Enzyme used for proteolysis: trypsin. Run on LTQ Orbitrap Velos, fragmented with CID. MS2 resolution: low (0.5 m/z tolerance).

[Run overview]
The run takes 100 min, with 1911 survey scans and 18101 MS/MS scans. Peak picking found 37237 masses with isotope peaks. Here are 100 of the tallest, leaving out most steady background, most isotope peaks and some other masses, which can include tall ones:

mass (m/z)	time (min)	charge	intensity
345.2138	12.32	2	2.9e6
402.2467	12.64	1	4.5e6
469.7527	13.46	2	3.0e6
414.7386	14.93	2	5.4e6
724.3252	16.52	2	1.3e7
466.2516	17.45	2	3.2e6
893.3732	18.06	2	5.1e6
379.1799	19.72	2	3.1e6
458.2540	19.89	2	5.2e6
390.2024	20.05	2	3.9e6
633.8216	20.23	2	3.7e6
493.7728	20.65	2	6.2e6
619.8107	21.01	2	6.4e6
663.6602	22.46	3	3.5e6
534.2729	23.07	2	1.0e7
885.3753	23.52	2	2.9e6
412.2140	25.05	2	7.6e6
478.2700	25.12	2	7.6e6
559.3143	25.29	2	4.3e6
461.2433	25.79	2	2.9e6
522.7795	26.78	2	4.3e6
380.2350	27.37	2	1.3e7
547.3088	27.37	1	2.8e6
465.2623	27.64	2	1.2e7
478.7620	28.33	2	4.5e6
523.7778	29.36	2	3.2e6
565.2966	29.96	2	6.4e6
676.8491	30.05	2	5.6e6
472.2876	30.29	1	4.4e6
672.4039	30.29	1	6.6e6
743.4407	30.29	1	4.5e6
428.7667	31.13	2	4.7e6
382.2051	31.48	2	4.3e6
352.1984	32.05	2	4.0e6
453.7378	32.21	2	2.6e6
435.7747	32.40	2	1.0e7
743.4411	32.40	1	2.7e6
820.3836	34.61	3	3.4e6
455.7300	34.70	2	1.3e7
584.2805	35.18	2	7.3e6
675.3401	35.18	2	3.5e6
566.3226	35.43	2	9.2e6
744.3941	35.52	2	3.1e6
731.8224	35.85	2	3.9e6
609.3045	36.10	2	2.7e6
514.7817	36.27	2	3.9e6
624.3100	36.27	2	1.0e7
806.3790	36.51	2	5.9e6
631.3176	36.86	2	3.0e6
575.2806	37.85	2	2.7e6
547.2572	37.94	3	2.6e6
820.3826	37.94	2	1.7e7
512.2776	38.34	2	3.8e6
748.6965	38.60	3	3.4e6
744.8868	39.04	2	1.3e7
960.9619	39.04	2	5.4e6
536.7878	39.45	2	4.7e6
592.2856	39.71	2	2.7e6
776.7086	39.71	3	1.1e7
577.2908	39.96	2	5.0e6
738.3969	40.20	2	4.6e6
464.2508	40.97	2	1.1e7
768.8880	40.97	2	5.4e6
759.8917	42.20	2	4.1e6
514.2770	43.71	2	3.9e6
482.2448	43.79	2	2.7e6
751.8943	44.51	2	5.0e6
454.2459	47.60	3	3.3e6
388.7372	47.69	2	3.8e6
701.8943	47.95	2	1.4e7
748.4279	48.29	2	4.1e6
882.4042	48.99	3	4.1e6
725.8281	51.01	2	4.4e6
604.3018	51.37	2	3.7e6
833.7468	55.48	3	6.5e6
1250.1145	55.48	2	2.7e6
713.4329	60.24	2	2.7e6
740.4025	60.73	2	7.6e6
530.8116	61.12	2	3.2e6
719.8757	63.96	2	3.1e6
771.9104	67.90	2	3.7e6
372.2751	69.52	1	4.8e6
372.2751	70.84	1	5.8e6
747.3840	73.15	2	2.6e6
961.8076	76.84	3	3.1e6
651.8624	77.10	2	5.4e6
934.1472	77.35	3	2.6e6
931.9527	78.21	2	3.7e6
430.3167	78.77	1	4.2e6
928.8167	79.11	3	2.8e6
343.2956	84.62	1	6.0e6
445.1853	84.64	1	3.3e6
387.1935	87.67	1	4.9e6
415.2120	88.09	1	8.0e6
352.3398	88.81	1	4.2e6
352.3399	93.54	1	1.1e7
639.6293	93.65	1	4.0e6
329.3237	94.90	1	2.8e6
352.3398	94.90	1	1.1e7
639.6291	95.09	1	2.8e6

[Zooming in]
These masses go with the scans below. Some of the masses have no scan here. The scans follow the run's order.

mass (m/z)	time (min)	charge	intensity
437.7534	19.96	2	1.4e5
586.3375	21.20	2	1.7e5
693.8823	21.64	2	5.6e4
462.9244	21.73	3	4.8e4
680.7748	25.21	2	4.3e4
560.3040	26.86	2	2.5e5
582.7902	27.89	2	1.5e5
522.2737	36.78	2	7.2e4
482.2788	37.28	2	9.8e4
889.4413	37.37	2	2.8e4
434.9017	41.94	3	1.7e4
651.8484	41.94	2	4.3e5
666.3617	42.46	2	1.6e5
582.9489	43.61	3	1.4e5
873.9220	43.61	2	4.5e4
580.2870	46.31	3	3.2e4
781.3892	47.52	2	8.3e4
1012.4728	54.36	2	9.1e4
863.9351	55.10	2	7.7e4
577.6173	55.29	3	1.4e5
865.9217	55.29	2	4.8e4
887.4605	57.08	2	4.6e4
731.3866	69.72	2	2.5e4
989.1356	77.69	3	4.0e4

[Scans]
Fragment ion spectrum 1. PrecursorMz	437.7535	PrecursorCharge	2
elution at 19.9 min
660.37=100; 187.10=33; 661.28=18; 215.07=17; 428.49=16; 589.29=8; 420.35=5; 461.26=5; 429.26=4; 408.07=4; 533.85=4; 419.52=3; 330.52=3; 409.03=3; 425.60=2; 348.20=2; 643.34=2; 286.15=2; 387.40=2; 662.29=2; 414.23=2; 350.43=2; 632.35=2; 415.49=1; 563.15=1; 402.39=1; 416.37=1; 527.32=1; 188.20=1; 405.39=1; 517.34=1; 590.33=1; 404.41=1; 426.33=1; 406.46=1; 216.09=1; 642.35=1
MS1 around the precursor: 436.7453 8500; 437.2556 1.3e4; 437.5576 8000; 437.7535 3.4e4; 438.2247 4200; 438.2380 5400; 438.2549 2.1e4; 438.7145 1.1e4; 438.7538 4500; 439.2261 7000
Ranked matches:
#1 TIAQLNSK (almost certain)
Fragment matches: a2+ = 187.10 | b2+ = 215.07 | b3+ = 286.15 | y3+ = 348.20 | y7++ = 387.40 | precursor-H2O++ = 428.49 | y4+ = 461.26 | y5+ = 589.29 | y5+ iso1 = 590.33 | y6-NH3+ = 643.34 | y6+ = 660.37 | y6+ iso1 = 661.28

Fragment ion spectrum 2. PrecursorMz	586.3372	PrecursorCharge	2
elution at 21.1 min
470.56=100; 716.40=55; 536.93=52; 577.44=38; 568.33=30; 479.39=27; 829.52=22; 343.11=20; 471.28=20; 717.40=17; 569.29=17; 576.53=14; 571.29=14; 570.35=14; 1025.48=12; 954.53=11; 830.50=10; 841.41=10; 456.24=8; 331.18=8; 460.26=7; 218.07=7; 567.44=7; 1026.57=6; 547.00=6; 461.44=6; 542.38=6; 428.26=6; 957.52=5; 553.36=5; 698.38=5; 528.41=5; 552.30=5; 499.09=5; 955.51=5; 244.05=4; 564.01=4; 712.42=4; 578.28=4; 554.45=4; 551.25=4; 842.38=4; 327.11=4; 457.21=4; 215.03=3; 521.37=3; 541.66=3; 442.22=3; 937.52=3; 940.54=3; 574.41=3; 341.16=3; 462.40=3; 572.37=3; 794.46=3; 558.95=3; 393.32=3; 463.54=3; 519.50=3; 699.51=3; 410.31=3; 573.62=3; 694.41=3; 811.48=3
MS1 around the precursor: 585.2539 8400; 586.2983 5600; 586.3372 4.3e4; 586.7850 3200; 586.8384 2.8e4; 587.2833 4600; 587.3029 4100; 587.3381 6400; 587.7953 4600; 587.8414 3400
Ranked matches:
#1 VDQIKQEIAK (almost certain)
Fragment matches: b2+ = 215.03 | y2+ = 218.07 | y3+ = 331.18 | b3+ = 343.11 | a4+ = 428.26 | y4-H2O+ = 442.22 | b4+ = 456.24 | y4+ = 460.26 | y8++ = 479.39 | y9++ = 536.93 | y5-NH3+ = 571.29 | y5-NH3+ iso1 = 572.37 | precursor-H2O++ = 577.44 | b6-H2O+ = 694.41 | y6-H2O+ = 698.38 | y6-H2O+ iso1 = 699.51 | b6+ = 712.42 | y6+ = 716.40 | y6+ iso1 = 717.40 | y7-H2O+ = 811.48 | y7+ = 829.52 | y7+ iso1 = 830.50 | b7+ = 841.41 | b7+ iso1 = 842.38 | b8-NH3+ = 937.52 | y8-NH3+ = 940.54 | b8+ = 954.53 | b8+ iso1 = 955.51 | y8+ = 957.52 | b9+ = 1025.48 | b9+ iso1 = 1026.57

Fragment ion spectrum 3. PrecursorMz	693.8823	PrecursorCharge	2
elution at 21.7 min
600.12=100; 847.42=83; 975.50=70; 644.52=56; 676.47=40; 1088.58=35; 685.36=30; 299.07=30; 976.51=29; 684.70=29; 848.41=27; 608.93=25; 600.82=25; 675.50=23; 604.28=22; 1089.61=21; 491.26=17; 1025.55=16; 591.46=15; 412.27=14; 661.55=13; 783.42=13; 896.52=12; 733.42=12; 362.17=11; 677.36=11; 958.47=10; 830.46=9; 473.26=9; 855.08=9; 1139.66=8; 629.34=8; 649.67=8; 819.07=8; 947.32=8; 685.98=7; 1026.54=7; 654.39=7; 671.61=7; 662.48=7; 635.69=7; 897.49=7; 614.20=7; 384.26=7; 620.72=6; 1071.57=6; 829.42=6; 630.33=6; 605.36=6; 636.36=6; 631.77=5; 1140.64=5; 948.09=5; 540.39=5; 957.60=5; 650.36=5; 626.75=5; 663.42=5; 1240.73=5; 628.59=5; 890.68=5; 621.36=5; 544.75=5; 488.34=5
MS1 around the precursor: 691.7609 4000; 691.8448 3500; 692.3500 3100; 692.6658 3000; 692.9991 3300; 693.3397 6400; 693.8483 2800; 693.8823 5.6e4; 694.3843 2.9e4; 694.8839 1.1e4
Ranked matches:
#1 VAQIKNEIENTK (almost certain)
Fragment matches: b3+ = 299.07 | y3+ = 362.17 | a4+ = 384.26 | b4+ = 412.27 | y4-H2O+ = 473.26 | y8++ = 488.34 | y4+ = 491.26 | b5+ = 540.39 | y9++ = 544.75 | y5+ = 604.28 | y5+ iso1 = 605.36 | y10++ = 608.93 | b6-H2O+ = 636.36 | y11++ = 644.52 | b6+ = 654.39 | precursor-H2O++ = 684.70 | y6+ = 733.42 | b7+ = 783.42 | y7-H2O+ = 829.42 | y7-NH3+ = 830.46 | y7+ = 847.42 | y7+ iso1 = 848.41 | b8+ = 896.52 | b8+ iso1 = 897.49 | y8-H2O+ = 957.60 | y8-NH3+ = 958.47 | y8+ = 975.50 | y8+ iso1 = 976.51 | b9+ = 1025.55 | b9+ iso1 = 1026.54 | y9-NH3+ = 1071.57 | y9+ = 1088.58 | y9+ iso1 = 1089.61 | b10+ = 1139.66 | b10+ iso1 = 1140.64 | b11+ = 1240.73

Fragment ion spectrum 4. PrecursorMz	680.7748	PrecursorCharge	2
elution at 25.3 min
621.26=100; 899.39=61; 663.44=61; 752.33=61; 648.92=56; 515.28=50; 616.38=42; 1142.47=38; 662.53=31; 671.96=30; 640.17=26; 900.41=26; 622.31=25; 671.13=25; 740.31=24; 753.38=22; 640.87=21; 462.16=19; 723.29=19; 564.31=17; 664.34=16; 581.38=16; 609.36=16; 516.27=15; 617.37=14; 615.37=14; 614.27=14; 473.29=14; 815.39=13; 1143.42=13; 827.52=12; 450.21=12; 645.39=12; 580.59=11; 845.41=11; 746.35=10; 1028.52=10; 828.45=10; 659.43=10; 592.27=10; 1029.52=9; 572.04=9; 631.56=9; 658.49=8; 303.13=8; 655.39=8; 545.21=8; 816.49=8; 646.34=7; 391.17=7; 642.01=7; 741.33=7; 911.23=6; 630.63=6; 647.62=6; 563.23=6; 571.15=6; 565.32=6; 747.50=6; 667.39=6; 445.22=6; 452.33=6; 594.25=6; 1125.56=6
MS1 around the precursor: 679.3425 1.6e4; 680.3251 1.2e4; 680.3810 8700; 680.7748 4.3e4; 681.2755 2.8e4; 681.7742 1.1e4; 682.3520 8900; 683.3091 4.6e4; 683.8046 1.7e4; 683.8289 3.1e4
Ranked matches:
#1 AM(+15.99)NEFMGNM(+15.99)QR (almost certain)
Fragment matches: y2+ = 303.13 | b4-NH3+ = 445.22 | y3+ = 450.21 | b4+ = 462.16 | y4+ = 564.31 | y4+ iso1 = 565.32 | y9++ = 572.04 | b5-NH3+ = 592.27 | b5+ = 609.36 | y5+ = 621.26 | y5+ iso1 = 622.31 | y10++ = 645.39 | precursor-H2O++ = 671.96 | b6-NH3+ = 723.29 | b6+ = 740.31 | b6+ iso1 = 741.33 | y6+ = 752.33 | y6+ iso1 = 753.38 | y7+ = 899.39 | y7+ iso1 = 900.41 | b8+ = 911.23 | y8+ = 1028.52 | y9-NH3+ = 1125.56 | y9+ = 1142.47 | y9+ iso1 = 1143.42

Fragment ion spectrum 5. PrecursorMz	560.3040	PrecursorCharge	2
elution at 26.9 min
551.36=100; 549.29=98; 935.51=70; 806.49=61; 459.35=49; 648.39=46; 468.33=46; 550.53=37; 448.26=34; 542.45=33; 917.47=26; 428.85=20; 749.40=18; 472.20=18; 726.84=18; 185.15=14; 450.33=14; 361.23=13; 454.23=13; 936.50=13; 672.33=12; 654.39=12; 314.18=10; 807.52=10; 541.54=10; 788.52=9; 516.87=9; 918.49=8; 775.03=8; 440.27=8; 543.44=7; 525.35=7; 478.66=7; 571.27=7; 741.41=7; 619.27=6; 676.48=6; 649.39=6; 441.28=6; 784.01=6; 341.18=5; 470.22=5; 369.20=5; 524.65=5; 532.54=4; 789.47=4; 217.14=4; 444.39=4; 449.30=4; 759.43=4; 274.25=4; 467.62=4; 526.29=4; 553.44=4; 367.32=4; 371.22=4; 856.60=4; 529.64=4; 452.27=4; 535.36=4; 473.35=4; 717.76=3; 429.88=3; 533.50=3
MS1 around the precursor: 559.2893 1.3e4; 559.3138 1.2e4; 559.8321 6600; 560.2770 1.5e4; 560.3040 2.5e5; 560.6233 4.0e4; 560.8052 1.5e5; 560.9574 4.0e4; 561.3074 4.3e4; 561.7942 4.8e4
Ranked matches:
#1 AIEGTVTSSVR (almost certain)
Fragment matches: b2+ = 185.15 | y2+ = 274.25 | b3+ = 314.18 | y3+ = 361.23 | b4+ = 371.22 | y4+ = 448.26 | y4+ iso1 = 449.30 | b5-H2O+ = 454.23 | y9++ = 468.33 | b5+ = 472.20 | b5+ iso1 = 473.35 | y5+ = 549.29 | precursor-H2O++ = 551.36 | b6+ = 571.27 | y6+ = 648.39 | y6+ iso1 = 649.39 | b7-H2O+ = 654.39 | b7+ = 672.33 | b8-H2O+ = 741.41 | y7+ = 749.40 | b8+ = 759.43 | y8-H2O+ = 788.52 | y8+ = 806.49 | y8+ iso1 = 807.52 | y9-H2O+ or a10+ = 917.47 | y9+ = 935.51 | y9+ iso1 = 936.50

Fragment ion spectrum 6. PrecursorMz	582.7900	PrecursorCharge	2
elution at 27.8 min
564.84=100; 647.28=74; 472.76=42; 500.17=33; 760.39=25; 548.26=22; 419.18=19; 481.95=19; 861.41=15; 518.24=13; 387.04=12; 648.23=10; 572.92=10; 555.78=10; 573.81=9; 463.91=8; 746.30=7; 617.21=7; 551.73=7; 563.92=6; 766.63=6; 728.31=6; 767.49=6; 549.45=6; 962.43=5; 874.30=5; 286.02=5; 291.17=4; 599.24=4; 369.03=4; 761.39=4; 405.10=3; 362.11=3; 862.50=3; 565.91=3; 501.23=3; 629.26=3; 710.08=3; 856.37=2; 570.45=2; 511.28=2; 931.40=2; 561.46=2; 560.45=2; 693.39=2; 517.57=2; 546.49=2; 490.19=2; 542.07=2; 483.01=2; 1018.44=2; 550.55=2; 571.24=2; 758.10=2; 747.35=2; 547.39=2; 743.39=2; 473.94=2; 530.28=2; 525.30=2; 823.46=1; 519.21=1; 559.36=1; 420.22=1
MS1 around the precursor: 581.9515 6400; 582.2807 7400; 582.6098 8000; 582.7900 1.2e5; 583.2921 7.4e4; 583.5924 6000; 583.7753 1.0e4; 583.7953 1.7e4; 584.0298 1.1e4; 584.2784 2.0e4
Ranked matches:
#1 DSTTIVEGAGSK (almost certain)
Fragment matches: b3-H2O+ = 286.02 | y3+ = 291.17 | y4+ = 362.11 | b4-H2O+ = 387.04 | b4+ = 405.10 | y5+ = 419.18 | y5+ iso1 = 420.22 | y10-H2O++ = 472.76 | y10++ = 481.95 | b5-H2O+ = 500.17 | b5-H2O+ iso1 = 501.23 | b5+ = 518.24 | b5+ iso1 = 519.21 | y6+ = 548.26 | y6+ iso1 = 549.45 | b6-H2O+ = 599.24 | b6+ = 617.21 | y7-H2O+ = 629.26 | y7+ = 647.28 | y7+ iso1 = 648.23 | b7-H2O+ = 728.31 | b7+ = 746.30 | b7+ iso1 = 747.35 | y8+ = 760.39 | y8+ iso1 = 761.39 | b9-H2O+ = 856.37 | y9+ = 861.41 | y9+ iso1 = 862.50 | b9+ = 874.30 | b10+ = 931.40 | y10+ = 962.43 | b11+ = 1018.44

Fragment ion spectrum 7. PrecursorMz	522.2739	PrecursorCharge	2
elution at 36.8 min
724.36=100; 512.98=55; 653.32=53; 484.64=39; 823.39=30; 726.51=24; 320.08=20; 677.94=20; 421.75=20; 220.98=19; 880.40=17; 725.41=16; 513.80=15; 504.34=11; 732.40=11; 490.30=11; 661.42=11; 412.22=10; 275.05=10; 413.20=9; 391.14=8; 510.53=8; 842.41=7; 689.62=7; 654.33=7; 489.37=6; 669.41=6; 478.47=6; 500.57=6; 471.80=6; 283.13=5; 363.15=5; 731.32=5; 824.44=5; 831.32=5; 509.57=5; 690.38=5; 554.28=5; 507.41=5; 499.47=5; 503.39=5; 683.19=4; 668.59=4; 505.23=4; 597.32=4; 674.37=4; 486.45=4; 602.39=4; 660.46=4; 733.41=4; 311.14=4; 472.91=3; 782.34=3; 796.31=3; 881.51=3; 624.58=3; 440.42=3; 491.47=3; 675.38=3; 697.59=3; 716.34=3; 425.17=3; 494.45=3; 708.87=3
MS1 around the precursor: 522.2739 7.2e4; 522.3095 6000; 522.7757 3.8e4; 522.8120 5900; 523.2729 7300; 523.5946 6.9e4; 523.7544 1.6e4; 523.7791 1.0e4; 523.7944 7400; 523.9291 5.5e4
Ranked matches:
#1 YGVAYEITK (almost certain)
Fragment matches: b2+ = 220.98 | b3+ = 320.08 | b4+ = 391.14 | y7++ = 412.22 | y4+ = 490.30 | y4+ iso1 = 491.47 | precursor-H2O++ = 512.98 | b5+ = 554.28 | y5+ = 653.32 | y5+ iso1 = 654.33 | b6+ = 683.19 | y6+ = 724.36 | y6+ iso1 = 725.41 | b7+ = 796.31 | y7+ = 823.39 | y7+ iso1 = 824.44 | y8+ = 880.40 | y8+ iso1 = 881.51

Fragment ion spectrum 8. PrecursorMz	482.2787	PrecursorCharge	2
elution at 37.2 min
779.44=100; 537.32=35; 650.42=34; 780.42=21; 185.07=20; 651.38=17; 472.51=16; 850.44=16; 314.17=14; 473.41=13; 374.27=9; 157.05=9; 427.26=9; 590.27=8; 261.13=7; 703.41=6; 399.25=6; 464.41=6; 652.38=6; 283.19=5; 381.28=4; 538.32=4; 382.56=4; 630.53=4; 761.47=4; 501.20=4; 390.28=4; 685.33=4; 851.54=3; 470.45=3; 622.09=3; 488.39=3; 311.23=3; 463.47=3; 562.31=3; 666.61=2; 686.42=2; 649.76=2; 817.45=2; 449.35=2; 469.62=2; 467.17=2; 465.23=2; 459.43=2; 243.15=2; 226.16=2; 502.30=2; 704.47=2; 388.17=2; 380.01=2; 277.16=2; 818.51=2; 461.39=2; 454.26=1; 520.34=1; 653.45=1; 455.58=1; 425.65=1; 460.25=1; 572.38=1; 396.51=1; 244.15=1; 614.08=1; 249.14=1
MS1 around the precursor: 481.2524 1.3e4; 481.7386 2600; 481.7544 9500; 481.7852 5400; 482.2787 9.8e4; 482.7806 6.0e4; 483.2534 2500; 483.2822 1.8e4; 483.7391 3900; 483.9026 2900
Ranked matches:
#1 LAEIYINK (almost certain)
Fragment matches: a2+ = 157.05 | b2+ = 185.07 | y2+ = 261.13 | b3+ = 314.17 | y3+ = 374.27 | y6++ = 390.28 | a4+ = 399.25 | b4+ = 427.26 | y4+ = 537.32 | y4+ iso1 = 538.32 | a5+ = 562.31 | b5+ = 590.27 | y5+ = 650.42 | y5+ iso1 = 651.38 | b6-H2O+ = 685.33 | b6+ = 703.41 | b6+ iso1 = 704.47 | y6-H2O+ = 761.47 | y6+ = 779.44 | y6+ iso1 = 780.42 | b7+ = 817.45 | y7+ = 850.44 | y7+ iso1 = 851.54

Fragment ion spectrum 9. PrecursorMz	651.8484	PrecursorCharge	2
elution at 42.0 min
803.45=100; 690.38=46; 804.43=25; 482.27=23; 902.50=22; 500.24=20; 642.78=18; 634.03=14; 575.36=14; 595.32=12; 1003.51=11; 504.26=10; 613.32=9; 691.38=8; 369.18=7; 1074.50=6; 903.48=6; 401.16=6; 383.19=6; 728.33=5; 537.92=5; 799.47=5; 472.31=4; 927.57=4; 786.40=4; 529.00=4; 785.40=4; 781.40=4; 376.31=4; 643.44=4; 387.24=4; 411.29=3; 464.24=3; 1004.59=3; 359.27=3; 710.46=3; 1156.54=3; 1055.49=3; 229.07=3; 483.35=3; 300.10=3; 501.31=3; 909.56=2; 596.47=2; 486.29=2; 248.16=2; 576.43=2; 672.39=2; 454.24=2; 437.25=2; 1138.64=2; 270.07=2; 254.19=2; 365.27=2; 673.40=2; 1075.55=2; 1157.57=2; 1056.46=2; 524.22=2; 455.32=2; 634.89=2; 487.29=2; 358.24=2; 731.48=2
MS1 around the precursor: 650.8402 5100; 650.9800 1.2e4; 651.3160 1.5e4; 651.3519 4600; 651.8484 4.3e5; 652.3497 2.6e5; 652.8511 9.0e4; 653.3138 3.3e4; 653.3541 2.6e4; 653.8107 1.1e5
Ranked matches:
#1 LDATVLDAQQTK (almost certain)
Fragment matches: b2+ = 229.07 | y2+ = 248.16 | b3+ = 300.10 | y3-H2O+ = 358.24 | y3-NH3+ = 359.27 | y3+ = 376.31 | b4-H2O+ = 383.19 | b4+ = 401.16 | a5+ = 472.31 | b5-H2O+ = 482.27 | b5-H2O+ iso1 = 483.35 | y4-H2O+ = 486.29 | b5+ = 500.24 | b5+ iso1 = 501.31 | y4+ = 504.26 | y10++ = 537.92 | y5+ = 575.36 | y5+ iso1 = 576.43 | b6-H2O+ or y11++ = 595.32 | b6+ = 613.32 | precursor-H2O++ = 642.78 | y6-H2O+ = 672.39 | y6+ = 690.38 | y6+ iso1 = 691.38 | b7-H2O+ = 710.46 | b7+ = 728.33 | b8-H2O+ = 781.40 | y7-H2O+ = 785.40 | y7-NH3+ = 786.40 | b8+ = 799.47 | y7+ = 803.45 | y7+ iso1 = 804.43 | y8+ = 902.50 | y8+ iso1 = 903.48 | b9-H2O+ = 909.56 | b9+ = 927.57 | y9+ = 1003.51 | y9+ iso1 = 1004.59 | b10+ = 1055.49 | y10+ = 1074.50 | y10+ iso1 = 1075.55 | b11-H2O+ = 1138.64 | b11+ = 1156.54 | b11+ iso1 = 1157.57

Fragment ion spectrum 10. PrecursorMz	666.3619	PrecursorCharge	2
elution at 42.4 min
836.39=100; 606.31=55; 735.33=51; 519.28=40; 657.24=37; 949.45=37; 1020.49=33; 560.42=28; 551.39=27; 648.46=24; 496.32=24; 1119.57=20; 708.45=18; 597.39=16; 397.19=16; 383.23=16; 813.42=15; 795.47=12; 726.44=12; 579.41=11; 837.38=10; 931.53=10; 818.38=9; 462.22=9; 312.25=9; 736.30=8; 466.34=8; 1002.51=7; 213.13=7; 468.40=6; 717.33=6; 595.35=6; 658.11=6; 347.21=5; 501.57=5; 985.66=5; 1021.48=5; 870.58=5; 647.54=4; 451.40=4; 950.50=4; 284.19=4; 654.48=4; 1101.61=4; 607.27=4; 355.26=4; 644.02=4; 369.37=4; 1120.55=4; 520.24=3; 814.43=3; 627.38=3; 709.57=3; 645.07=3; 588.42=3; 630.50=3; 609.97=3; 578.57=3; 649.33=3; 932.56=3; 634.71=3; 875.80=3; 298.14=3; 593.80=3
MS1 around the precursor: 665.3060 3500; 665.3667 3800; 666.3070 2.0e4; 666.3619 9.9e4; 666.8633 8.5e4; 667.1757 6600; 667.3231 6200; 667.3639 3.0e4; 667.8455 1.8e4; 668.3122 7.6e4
Ranked matches:
#1 LVVALTESGN(+0.98)TAR (almost certain)
Fragment matches: b2+ = 213.13 | a3+ = 284.19 | b3+ = 312.25 | y3+ = 347.21 | a4+ = 355.26 | b4+ = 383.23 | y4+ = 462.22 | a5+ = 468.40 | b5+ = 496.32 | y5+ = 519.28 | y5+ iso1 = 520.24 | y11-H2O++ = 551.39 | y11++ = 560.42 | b6-H2O+ = 579.41 | b6+ = 597.39 | y6+ = 606.31 | y6+ iso1 = 607.27 | y12++ = 609.97 | precursor-H2O++ = 657.24 | b7-H2O+ = 708.45 | b7-H2O+ iso1 = 709.57 | y7-H2O+ = 717.33 | b7+ = 726.44 | y7+ = 735.33 | y7+ iso1 = 736.30 | b8-H2O+ = 795.47 | b8+ = 813.42 | b8+ iso1 = 814.43 | y8-H2O+ = 818.38 | y8+ = 836.39 | y8+ iso1 = 837.38 | b9+ = 870.58 | y9-H2O+ = 931.53 | y9-H2O+ iso1 = 932.56 | y9+ = 949.45 | y9+ iso1 = 950.50 | b10+ = 985.66 | y10-H2O+ = 1002.51 | y10+ = 1020.49 | y10+ iso1 = 1021.48 | y11-H2O+ = 1101.61 | y11+ = 1119.57 | y11+ iso1 = 1120.55

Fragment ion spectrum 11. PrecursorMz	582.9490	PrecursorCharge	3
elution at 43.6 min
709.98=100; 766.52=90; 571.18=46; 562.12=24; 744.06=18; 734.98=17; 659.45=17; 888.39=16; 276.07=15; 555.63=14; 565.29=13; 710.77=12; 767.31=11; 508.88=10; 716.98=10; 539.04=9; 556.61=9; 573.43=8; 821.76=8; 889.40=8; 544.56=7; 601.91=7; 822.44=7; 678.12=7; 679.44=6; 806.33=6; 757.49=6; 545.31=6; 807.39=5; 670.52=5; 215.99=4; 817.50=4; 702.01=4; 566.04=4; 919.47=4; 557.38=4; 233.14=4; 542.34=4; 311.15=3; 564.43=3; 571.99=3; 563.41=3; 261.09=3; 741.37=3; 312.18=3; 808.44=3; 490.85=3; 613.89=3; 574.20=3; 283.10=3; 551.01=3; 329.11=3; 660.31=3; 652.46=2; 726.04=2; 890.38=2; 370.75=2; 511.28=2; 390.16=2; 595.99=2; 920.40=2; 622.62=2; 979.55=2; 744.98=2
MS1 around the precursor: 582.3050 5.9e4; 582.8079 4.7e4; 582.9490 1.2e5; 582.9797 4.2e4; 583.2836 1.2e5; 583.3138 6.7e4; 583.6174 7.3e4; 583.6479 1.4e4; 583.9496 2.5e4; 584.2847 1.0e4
Ranked matches:
#1 NTLTDDM(+15.99)LSHDITVR (almost certain)
Fragment matches: b3-H2O+ = 311.15 | b3+ = 329.11 | b5+ = 545.31 | y10++ = 601.91 | y11++ = 659.45 | y12++ = 709.98 | y13++ = 766.52

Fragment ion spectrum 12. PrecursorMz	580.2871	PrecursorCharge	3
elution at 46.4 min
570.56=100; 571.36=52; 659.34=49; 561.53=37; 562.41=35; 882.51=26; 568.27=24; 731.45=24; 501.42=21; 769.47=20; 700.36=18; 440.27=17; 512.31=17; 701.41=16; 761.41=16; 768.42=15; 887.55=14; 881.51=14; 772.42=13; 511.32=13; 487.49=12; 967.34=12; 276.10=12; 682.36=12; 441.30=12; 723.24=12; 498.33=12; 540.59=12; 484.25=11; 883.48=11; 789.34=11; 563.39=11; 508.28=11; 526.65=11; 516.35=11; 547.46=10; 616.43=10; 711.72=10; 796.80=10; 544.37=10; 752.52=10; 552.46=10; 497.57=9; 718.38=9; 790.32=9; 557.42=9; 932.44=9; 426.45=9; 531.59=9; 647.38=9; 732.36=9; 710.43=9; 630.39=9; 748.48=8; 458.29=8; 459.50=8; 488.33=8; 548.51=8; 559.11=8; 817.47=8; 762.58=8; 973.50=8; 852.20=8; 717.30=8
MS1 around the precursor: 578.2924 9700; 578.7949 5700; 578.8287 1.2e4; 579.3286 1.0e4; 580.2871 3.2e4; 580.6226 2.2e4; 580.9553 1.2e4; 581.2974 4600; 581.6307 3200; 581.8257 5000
Ranked matches: no peptide assigned

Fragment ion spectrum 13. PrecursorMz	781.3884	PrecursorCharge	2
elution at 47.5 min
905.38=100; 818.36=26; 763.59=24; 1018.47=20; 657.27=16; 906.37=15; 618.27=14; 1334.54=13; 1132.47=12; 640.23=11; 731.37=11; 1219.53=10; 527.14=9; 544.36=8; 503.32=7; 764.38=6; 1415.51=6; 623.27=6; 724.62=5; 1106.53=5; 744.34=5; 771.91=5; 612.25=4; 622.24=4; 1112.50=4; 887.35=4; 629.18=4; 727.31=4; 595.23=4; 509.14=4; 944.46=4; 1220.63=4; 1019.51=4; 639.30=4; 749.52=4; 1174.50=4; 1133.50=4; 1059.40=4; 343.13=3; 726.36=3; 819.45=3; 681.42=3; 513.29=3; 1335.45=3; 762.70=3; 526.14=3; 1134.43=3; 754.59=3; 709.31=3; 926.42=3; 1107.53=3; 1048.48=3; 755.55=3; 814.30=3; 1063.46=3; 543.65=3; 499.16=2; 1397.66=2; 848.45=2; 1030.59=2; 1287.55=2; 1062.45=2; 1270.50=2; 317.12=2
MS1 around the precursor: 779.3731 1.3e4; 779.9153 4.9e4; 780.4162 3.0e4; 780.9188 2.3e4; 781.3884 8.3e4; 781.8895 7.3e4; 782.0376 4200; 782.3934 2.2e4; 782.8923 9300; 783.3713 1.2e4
Ranked matches:
#1 INDSNISSLDDLQK (almost certain)
Fragment matches: b3+ = 343.13 | y4+ = 503.32 | b5-H2O+ = 526.14 | b5-NH3+ = 527.14 | b5+ = 544.36 | y5+ = 618.27 | a6+ = 629.18 | b6-H2O+ = 639.30 | b6-NH3+ = 640.23 | b6+ = 657.27 | b7-H2O+ = 726.36 | b7-NH3+ = 727.31 | y6+ = 731.37 | b7+ = 744.34 | b8-NH3+ = 814.30 | y7+ = 818.36 | y7+ iso1 = 819.45 | y8-H2O+ = 887.35 | y8+ = 905.38 | y8+ iso1 = 906.37 | b9-H2O+ = 926.42 | b9+ = 944.46 | y9+ = 1018.47 | y9+ iso1 = 1019.51 | b10+ = 1059.40 | y10+ = 1132.47 | y10+ iso1 = 1133.50 | b11+ = 1174.50 | y11+ = 1219.53 | y11+ iso1 = 1220.63 | b12-NH3+ = 1270.50 | b12+ = 1287.55 | y12+ = 1334.54 | y12+ iso1 = 1335.45 | b13-H2O+ = 1397.66 | b13+ = 1415.51

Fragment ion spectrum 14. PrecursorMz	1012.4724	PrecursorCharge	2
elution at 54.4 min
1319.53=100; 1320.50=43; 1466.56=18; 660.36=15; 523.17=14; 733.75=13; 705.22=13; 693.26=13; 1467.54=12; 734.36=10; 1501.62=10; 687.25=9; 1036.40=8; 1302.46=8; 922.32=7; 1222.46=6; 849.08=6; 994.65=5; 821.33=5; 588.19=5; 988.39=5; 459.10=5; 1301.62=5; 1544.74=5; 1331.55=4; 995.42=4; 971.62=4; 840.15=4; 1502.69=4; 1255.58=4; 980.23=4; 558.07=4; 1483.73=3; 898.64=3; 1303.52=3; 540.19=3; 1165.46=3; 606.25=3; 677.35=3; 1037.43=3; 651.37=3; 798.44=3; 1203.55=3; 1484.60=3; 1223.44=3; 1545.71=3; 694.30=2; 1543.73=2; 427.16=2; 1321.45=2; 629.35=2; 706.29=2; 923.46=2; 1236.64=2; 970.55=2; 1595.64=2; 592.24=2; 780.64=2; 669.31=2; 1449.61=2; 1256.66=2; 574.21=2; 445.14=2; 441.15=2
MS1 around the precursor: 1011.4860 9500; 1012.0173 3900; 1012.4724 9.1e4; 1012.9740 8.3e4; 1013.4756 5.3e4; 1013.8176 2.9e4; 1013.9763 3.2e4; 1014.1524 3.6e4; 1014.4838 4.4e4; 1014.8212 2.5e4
Ranked matches: no peptide assigned

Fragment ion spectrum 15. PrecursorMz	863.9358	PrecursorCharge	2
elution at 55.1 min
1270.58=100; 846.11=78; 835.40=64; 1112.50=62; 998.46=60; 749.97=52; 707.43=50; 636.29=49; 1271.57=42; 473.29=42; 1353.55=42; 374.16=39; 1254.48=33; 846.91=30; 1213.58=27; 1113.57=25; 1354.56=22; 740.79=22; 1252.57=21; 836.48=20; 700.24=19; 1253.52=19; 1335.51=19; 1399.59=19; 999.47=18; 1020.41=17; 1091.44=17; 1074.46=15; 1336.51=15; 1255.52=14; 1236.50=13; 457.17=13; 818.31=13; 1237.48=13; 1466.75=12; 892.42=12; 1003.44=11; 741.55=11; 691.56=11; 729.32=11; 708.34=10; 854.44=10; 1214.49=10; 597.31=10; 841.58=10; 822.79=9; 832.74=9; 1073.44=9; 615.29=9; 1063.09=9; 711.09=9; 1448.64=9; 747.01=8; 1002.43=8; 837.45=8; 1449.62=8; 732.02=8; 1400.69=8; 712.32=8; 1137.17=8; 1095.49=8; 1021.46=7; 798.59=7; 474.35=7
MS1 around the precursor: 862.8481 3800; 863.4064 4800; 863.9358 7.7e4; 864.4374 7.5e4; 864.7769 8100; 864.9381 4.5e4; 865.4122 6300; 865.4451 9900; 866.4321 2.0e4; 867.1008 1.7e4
Ranked matches:
#1 LDVEGTNYQAYVLNK (almost certain)
Fragment matches: y3+ = 374.16 | b4+ = 457.17 | y4+ = 473.29 | y4+ iso1 = 474.35 | b6-H2O+ = 597.31 | b6+ = 615.29 | y5+ = 636.29 | y12++ = 700.24 | y6+ = 707.43 | y6+ iso1 = 708.34 | b7+ = 729.32 | y13++ = 749.97 | y14-H2O++ = 798.59 | y7+ = 835.40 | y7+ iso1 = 836.48 | b8+ = 892.42 | y8+ = 998.46 | y8+ iso1 = 999.47 | b9-H2O+ = 1002.43 | b9-NH3+ = 1003.44 | b9+ = 1020.41 | b9+ iso1 = 1021.46 | b10-H2O+ = 1073.44 | b10-NH3+ = 1074.46 | b10+ = 1091.44 | y9-NH3+ = 1095.49 | y9+ = 1112.50 | y9+ iso1 = 1113.57 | y10+ = 1213.58 | y10+ iso1 = 1214.49 | b11-H2O+ = 1236.50 | y11-H2O+ = 1252.57 | b11+ = 1254.48 | b11+ iso1 = 1255.52 | y11+ = 1270.58 | y11+ iso1 = 1271.57 | b12-H2O+ = 1335.51 | b12+ = 1353.55 | b12+ iso1 = 1354.56 | y12+ = 1399.59 | y12+ iso1 = 1400.69 | b13-H2O+ = 1448.64 | b13+ = 1466.75

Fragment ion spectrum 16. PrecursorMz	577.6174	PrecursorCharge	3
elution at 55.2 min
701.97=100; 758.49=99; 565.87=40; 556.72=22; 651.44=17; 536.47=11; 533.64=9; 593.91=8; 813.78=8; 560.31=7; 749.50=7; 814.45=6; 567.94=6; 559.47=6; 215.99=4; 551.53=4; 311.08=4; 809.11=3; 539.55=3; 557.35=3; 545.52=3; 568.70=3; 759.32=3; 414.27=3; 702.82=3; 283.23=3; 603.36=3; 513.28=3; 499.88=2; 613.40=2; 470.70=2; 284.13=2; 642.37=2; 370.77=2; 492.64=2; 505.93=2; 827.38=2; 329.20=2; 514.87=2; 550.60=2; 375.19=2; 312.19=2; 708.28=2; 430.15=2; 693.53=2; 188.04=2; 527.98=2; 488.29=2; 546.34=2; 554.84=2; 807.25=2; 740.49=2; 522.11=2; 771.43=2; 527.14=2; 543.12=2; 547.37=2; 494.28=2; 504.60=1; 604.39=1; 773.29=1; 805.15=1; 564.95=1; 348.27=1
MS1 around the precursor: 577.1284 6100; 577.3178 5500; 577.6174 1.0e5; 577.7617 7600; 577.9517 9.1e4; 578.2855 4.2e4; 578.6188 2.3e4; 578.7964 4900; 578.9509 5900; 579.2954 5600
Relative to scan 11, this peptide measures about 15.99 Da lighter. Moved by the same mass, divided by the ion's charge: scan 11's y10++ to 593.91, y11++ to 651.44, y12++ to 701.97, y13++ to 758.49.
Ranked matches:
#1 NTLTDDMLSHDITVR (almost certain)
Fragment matches: b2+ = 215.99 | b3-H2O+ = 311.08 | y7++ = 414.27 | y8++ = 470.70 | y14-H2O+++ = 533.64 | y9++ = 536.47 | b10-NH3++ = 556.72 | y10++ = 593.91 | y5+ = 603.36 | y5+ iso1 = 604.39 | y11++ = 651.44 | y12++ = 701.97 | y13++ = 758.49 | y14++ = 809.11

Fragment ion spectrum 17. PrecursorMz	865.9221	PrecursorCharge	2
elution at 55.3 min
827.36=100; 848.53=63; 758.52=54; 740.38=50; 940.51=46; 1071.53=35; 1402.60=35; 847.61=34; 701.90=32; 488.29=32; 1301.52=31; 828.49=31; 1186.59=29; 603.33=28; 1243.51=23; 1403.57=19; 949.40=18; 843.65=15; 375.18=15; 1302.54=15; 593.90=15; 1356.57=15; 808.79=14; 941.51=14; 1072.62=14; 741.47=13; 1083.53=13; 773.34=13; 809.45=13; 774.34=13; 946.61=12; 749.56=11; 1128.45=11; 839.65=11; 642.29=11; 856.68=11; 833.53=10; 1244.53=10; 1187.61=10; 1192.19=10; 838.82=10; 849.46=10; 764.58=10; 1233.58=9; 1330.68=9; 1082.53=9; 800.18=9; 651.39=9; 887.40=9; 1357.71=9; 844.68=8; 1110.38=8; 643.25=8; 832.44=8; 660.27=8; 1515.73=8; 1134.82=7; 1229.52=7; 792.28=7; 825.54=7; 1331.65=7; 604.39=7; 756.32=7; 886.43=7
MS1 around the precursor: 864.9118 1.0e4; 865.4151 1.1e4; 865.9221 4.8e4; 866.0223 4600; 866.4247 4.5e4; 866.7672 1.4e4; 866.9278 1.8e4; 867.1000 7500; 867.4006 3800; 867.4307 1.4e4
Same neutral mass as scan 16, in a different charge state and at about the same time. The peaks in common include that scan's y5+, y10++, y11++, y12++, y13++ and y14++.
Ranked matches:
#1 NTLTDDMLSHDITVR (almost certain)
Fragment matches: y3+ = 375.18 | y4+ = 488.29 | y10++ = 593.90 | y5+ = 603.33 | y5+ iso1 = 604.39 | b6-H2O+ = 642.29 | y11++ = 651.39 | b6+ = 660.27 | y12++ = 701.90 | y6+ = 740.38 | y6+ iso1 = 741.47 | y13++ = 758.52 | b7-H2O+ = 773.34 | y14++ = 808.79 | y7+ = 827.36 | y7+ iso1 = 828.49 | b8-H2O+ = 886.43 | b8-NH3+ = 887.40 | y8+ = 940.51 | y8+ iso1 = 941.51 | y9+ = 1071.53 | y9+ iso1 = 1072.62 | b10-H2O+ = 1110.38 | b10+ = 1128.45 | y10+ = 1186.59 | y10+ iso1 = 1187.61 | b11+ = 1243.51 | b11+ iso1 = 1244.53 | y11+ = 1301.52 | y11+ iso1 = 1302.54 | b12+ = 1356.57 | b12+ iso1 = 1357.71 | y12+ = 1402.60 | y12+ iso1 = 1403.57 | y13+ = 1515.73

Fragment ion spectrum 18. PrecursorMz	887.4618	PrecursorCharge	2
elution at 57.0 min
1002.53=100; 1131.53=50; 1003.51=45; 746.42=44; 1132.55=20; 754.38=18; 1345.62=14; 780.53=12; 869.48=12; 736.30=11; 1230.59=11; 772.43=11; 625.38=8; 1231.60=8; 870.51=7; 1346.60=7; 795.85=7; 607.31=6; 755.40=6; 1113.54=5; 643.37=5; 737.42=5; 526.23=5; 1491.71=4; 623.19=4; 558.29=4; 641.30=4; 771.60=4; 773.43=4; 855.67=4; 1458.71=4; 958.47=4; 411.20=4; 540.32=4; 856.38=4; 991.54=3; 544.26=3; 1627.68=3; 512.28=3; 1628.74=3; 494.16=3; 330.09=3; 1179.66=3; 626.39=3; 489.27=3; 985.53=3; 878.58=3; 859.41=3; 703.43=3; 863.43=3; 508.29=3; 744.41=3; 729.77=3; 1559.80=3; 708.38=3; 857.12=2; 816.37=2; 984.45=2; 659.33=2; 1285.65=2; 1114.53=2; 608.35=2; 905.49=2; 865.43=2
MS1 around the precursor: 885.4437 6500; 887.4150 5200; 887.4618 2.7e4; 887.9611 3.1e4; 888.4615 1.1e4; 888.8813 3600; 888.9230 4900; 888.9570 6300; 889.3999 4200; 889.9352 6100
Ranked matches:
#1 TITVEVEPSDTIENVK (almost certain)
Fragment matches: y4+ = 489.27 | b5-H2O+ = 526.23 | b5+ = 544.26 | b6-H2O+ = 625.38 | b6+ = 643.37 | y6+ = 703.43 | a7+ = 744.41 | b7-H2O+ = 754.38 | b7+ = 772.43 | b7+ iso1 = 773.43 | y14++ = 780.53 | b8+ = 869.48 | b8+ iso1 = 870.51 | precursor-H2O++ = 878.58 | y8+ = 905.49 | y9-H2O+ = 984.45 | y9-NH3+ = 985.53 | y9+ = 1002.53 | y9+ iso1 = 1003.51 | y10-H2O+ = 1113.54 | y10+ = 1131.53 | y10+ iso1 = 1132.55 | y11+ = 1230.59 | y11+ iso1 = 1231.60 | b12+ = 1285.65 | y13+ = 1458.71 | y14+ = 1559.80 | b15+ = 1627.68 | b15+ iso1 = 1628.74

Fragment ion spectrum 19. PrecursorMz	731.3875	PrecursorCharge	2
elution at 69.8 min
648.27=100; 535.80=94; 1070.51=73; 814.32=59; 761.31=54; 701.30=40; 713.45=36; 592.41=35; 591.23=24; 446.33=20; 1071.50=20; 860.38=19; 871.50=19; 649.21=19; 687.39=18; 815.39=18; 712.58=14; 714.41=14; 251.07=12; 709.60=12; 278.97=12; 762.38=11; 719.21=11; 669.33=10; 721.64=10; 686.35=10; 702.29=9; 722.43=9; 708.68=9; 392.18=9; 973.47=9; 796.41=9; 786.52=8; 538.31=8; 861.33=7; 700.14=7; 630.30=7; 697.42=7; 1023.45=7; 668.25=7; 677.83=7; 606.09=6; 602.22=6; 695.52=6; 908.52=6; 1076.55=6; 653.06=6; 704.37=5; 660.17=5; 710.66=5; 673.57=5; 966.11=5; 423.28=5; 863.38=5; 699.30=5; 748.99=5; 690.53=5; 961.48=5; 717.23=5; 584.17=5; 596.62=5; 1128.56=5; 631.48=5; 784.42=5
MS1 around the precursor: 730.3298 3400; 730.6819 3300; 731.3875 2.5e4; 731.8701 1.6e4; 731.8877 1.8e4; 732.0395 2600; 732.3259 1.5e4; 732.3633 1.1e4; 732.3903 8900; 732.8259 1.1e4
Ranked matches:
#1 DYLPLVLGPEAM(+15.99)K (almost certain)
Fragment matches: a2+ = 251.07 | b2+ = 278.97 | b3+ = 392.18 | y10++ = 535.80 | b5-H2O+ = 584.17 | y5+ = 591.23 | y11++ = 592.41 | b5+ = 602.22 | y6-H2O+ = 630.30 | y6+ = 648.27 | y6+ iso1 = 649.21 | b6+ = 701.30 | b6+ iso1 = 702.29 | y7+ = 761.31 | y7+ iso1 = 762.38 | b7-H2O+ = 796.41 | b7+ = 814.32 | b7+ iso1 = 815.39 | y8+ = 860.38 | y8+ iso1 = 861.33 | b8+ = 871.50 | y9+ = 973.47 | y10+ = 1070.51 | y10+ iso1 = 1071.50

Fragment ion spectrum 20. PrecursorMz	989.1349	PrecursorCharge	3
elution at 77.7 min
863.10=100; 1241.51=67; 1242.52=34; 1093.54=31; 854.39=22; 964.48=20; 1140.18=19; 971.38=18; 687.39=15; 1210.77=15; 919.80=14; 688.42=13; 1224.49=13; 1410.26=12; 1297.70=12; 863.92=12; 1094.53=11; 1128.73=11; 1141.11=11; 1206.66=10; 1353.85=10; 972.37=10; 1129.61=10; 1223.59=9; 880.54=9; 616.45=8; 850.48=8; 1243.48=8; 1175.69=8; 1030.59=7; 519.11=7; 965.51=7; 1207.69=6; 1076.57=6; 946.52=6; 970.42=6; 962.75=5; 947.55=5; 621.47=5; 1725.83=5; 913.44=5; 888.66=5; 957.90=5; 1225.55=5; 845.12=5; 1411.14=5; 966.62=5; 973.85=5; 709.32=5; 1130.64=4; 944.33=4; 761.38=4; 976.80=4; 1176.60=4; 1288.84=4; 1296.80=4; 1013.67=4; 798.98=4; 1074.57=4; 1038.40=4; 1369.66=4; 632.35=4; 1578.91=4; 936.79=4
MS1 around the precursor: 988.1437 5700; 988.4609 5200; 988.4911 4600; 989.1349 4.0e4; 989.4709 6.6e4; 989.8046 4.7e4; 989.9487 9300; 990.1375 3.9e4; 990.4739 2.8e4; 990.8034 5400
Ranked matches:
#1 AQFAQYGM(+15.99)TNIPEEYIENYANEILK (almost certain)
Fragment matches: y5+ = 616.45 | y6+ = 687.39 | b6+ = 709.32 | b14++ = 798.98 | y7+ = 850.48 | y14-NH3++ or y14-H2O++ = 854.39 | y14++ = 863.10 | b15++ = 880.54 | b8+ = 913.44 | y15++ = 919.80 | y8-H2O+ = 946.52 | y8+ = 964.48 | y8+ iso1 = 965.51 | y9-NH3+ = 1076.57 | y9+ = 1093.54 | y9+ iso1 = 1094.53 | b19++ = 1140.18 | b20++ = 1175.69 | y10+ = 1206.66 | y10+ iso1 = 1207.69 | y20++ = 1210.77 | b11-H2O+ or b21-H2O++ = 1223.59 | b11-NH3+ = 1224.49 | b11-NH3+ iso1 = 1225.55 | b11+ = 1241.51 | b11+ iso1 = 1242.52 | b23++ = 1353.85 | y11+ = 1369.66 | b24++ = 1410.26

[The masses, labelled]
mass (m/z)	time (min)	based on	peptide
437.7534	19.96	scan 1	TIAQLNSK
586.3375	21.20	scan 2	VDQIKQEIAK
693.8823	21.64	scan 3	VAQIKNEIENTK
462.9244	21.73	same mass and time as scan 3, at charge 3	VAQIKNEIENTK
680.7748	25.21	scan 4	AM(+15.99)NEFMGNM(+15.99)QR
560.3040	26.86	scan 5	AIEGTVTSSVR
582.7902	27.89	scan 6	DSTTIVEGAGSK
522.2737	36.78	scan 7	YGVAYEITK
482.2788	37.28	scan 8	LAEIYINK
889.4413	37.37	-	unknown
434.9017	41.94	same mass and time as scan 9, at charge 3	LDATVLDAQQTK
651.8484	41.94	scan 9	LDATVLDAQQTK
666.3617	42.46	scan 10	LVVALTESGN(+0.98)TAR
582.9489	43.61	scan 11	NTLTDDM(+15.99)LSHDITVR
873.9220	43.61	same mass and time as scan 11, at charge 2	NTLTDDM(+15.99)LSHDITVR
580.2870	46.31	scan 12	unknown
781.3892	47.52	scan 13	INDSNISSLDDLQK
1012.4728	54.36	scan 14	unknown
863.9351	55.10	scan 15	LDVEGTNYQAYVLNK
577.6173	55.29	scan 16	NTLTDDMLSHDITVR
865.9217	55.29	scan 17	NTLTDDMLSHDITVR
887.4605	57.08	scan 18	TITVEVEPSDTIENVK
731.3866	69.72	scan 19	DYLPLVLGPEAM(+15.99)K
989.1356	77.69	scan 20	AQFAQYGM(+15.99)TNIPEEYIENYANEILK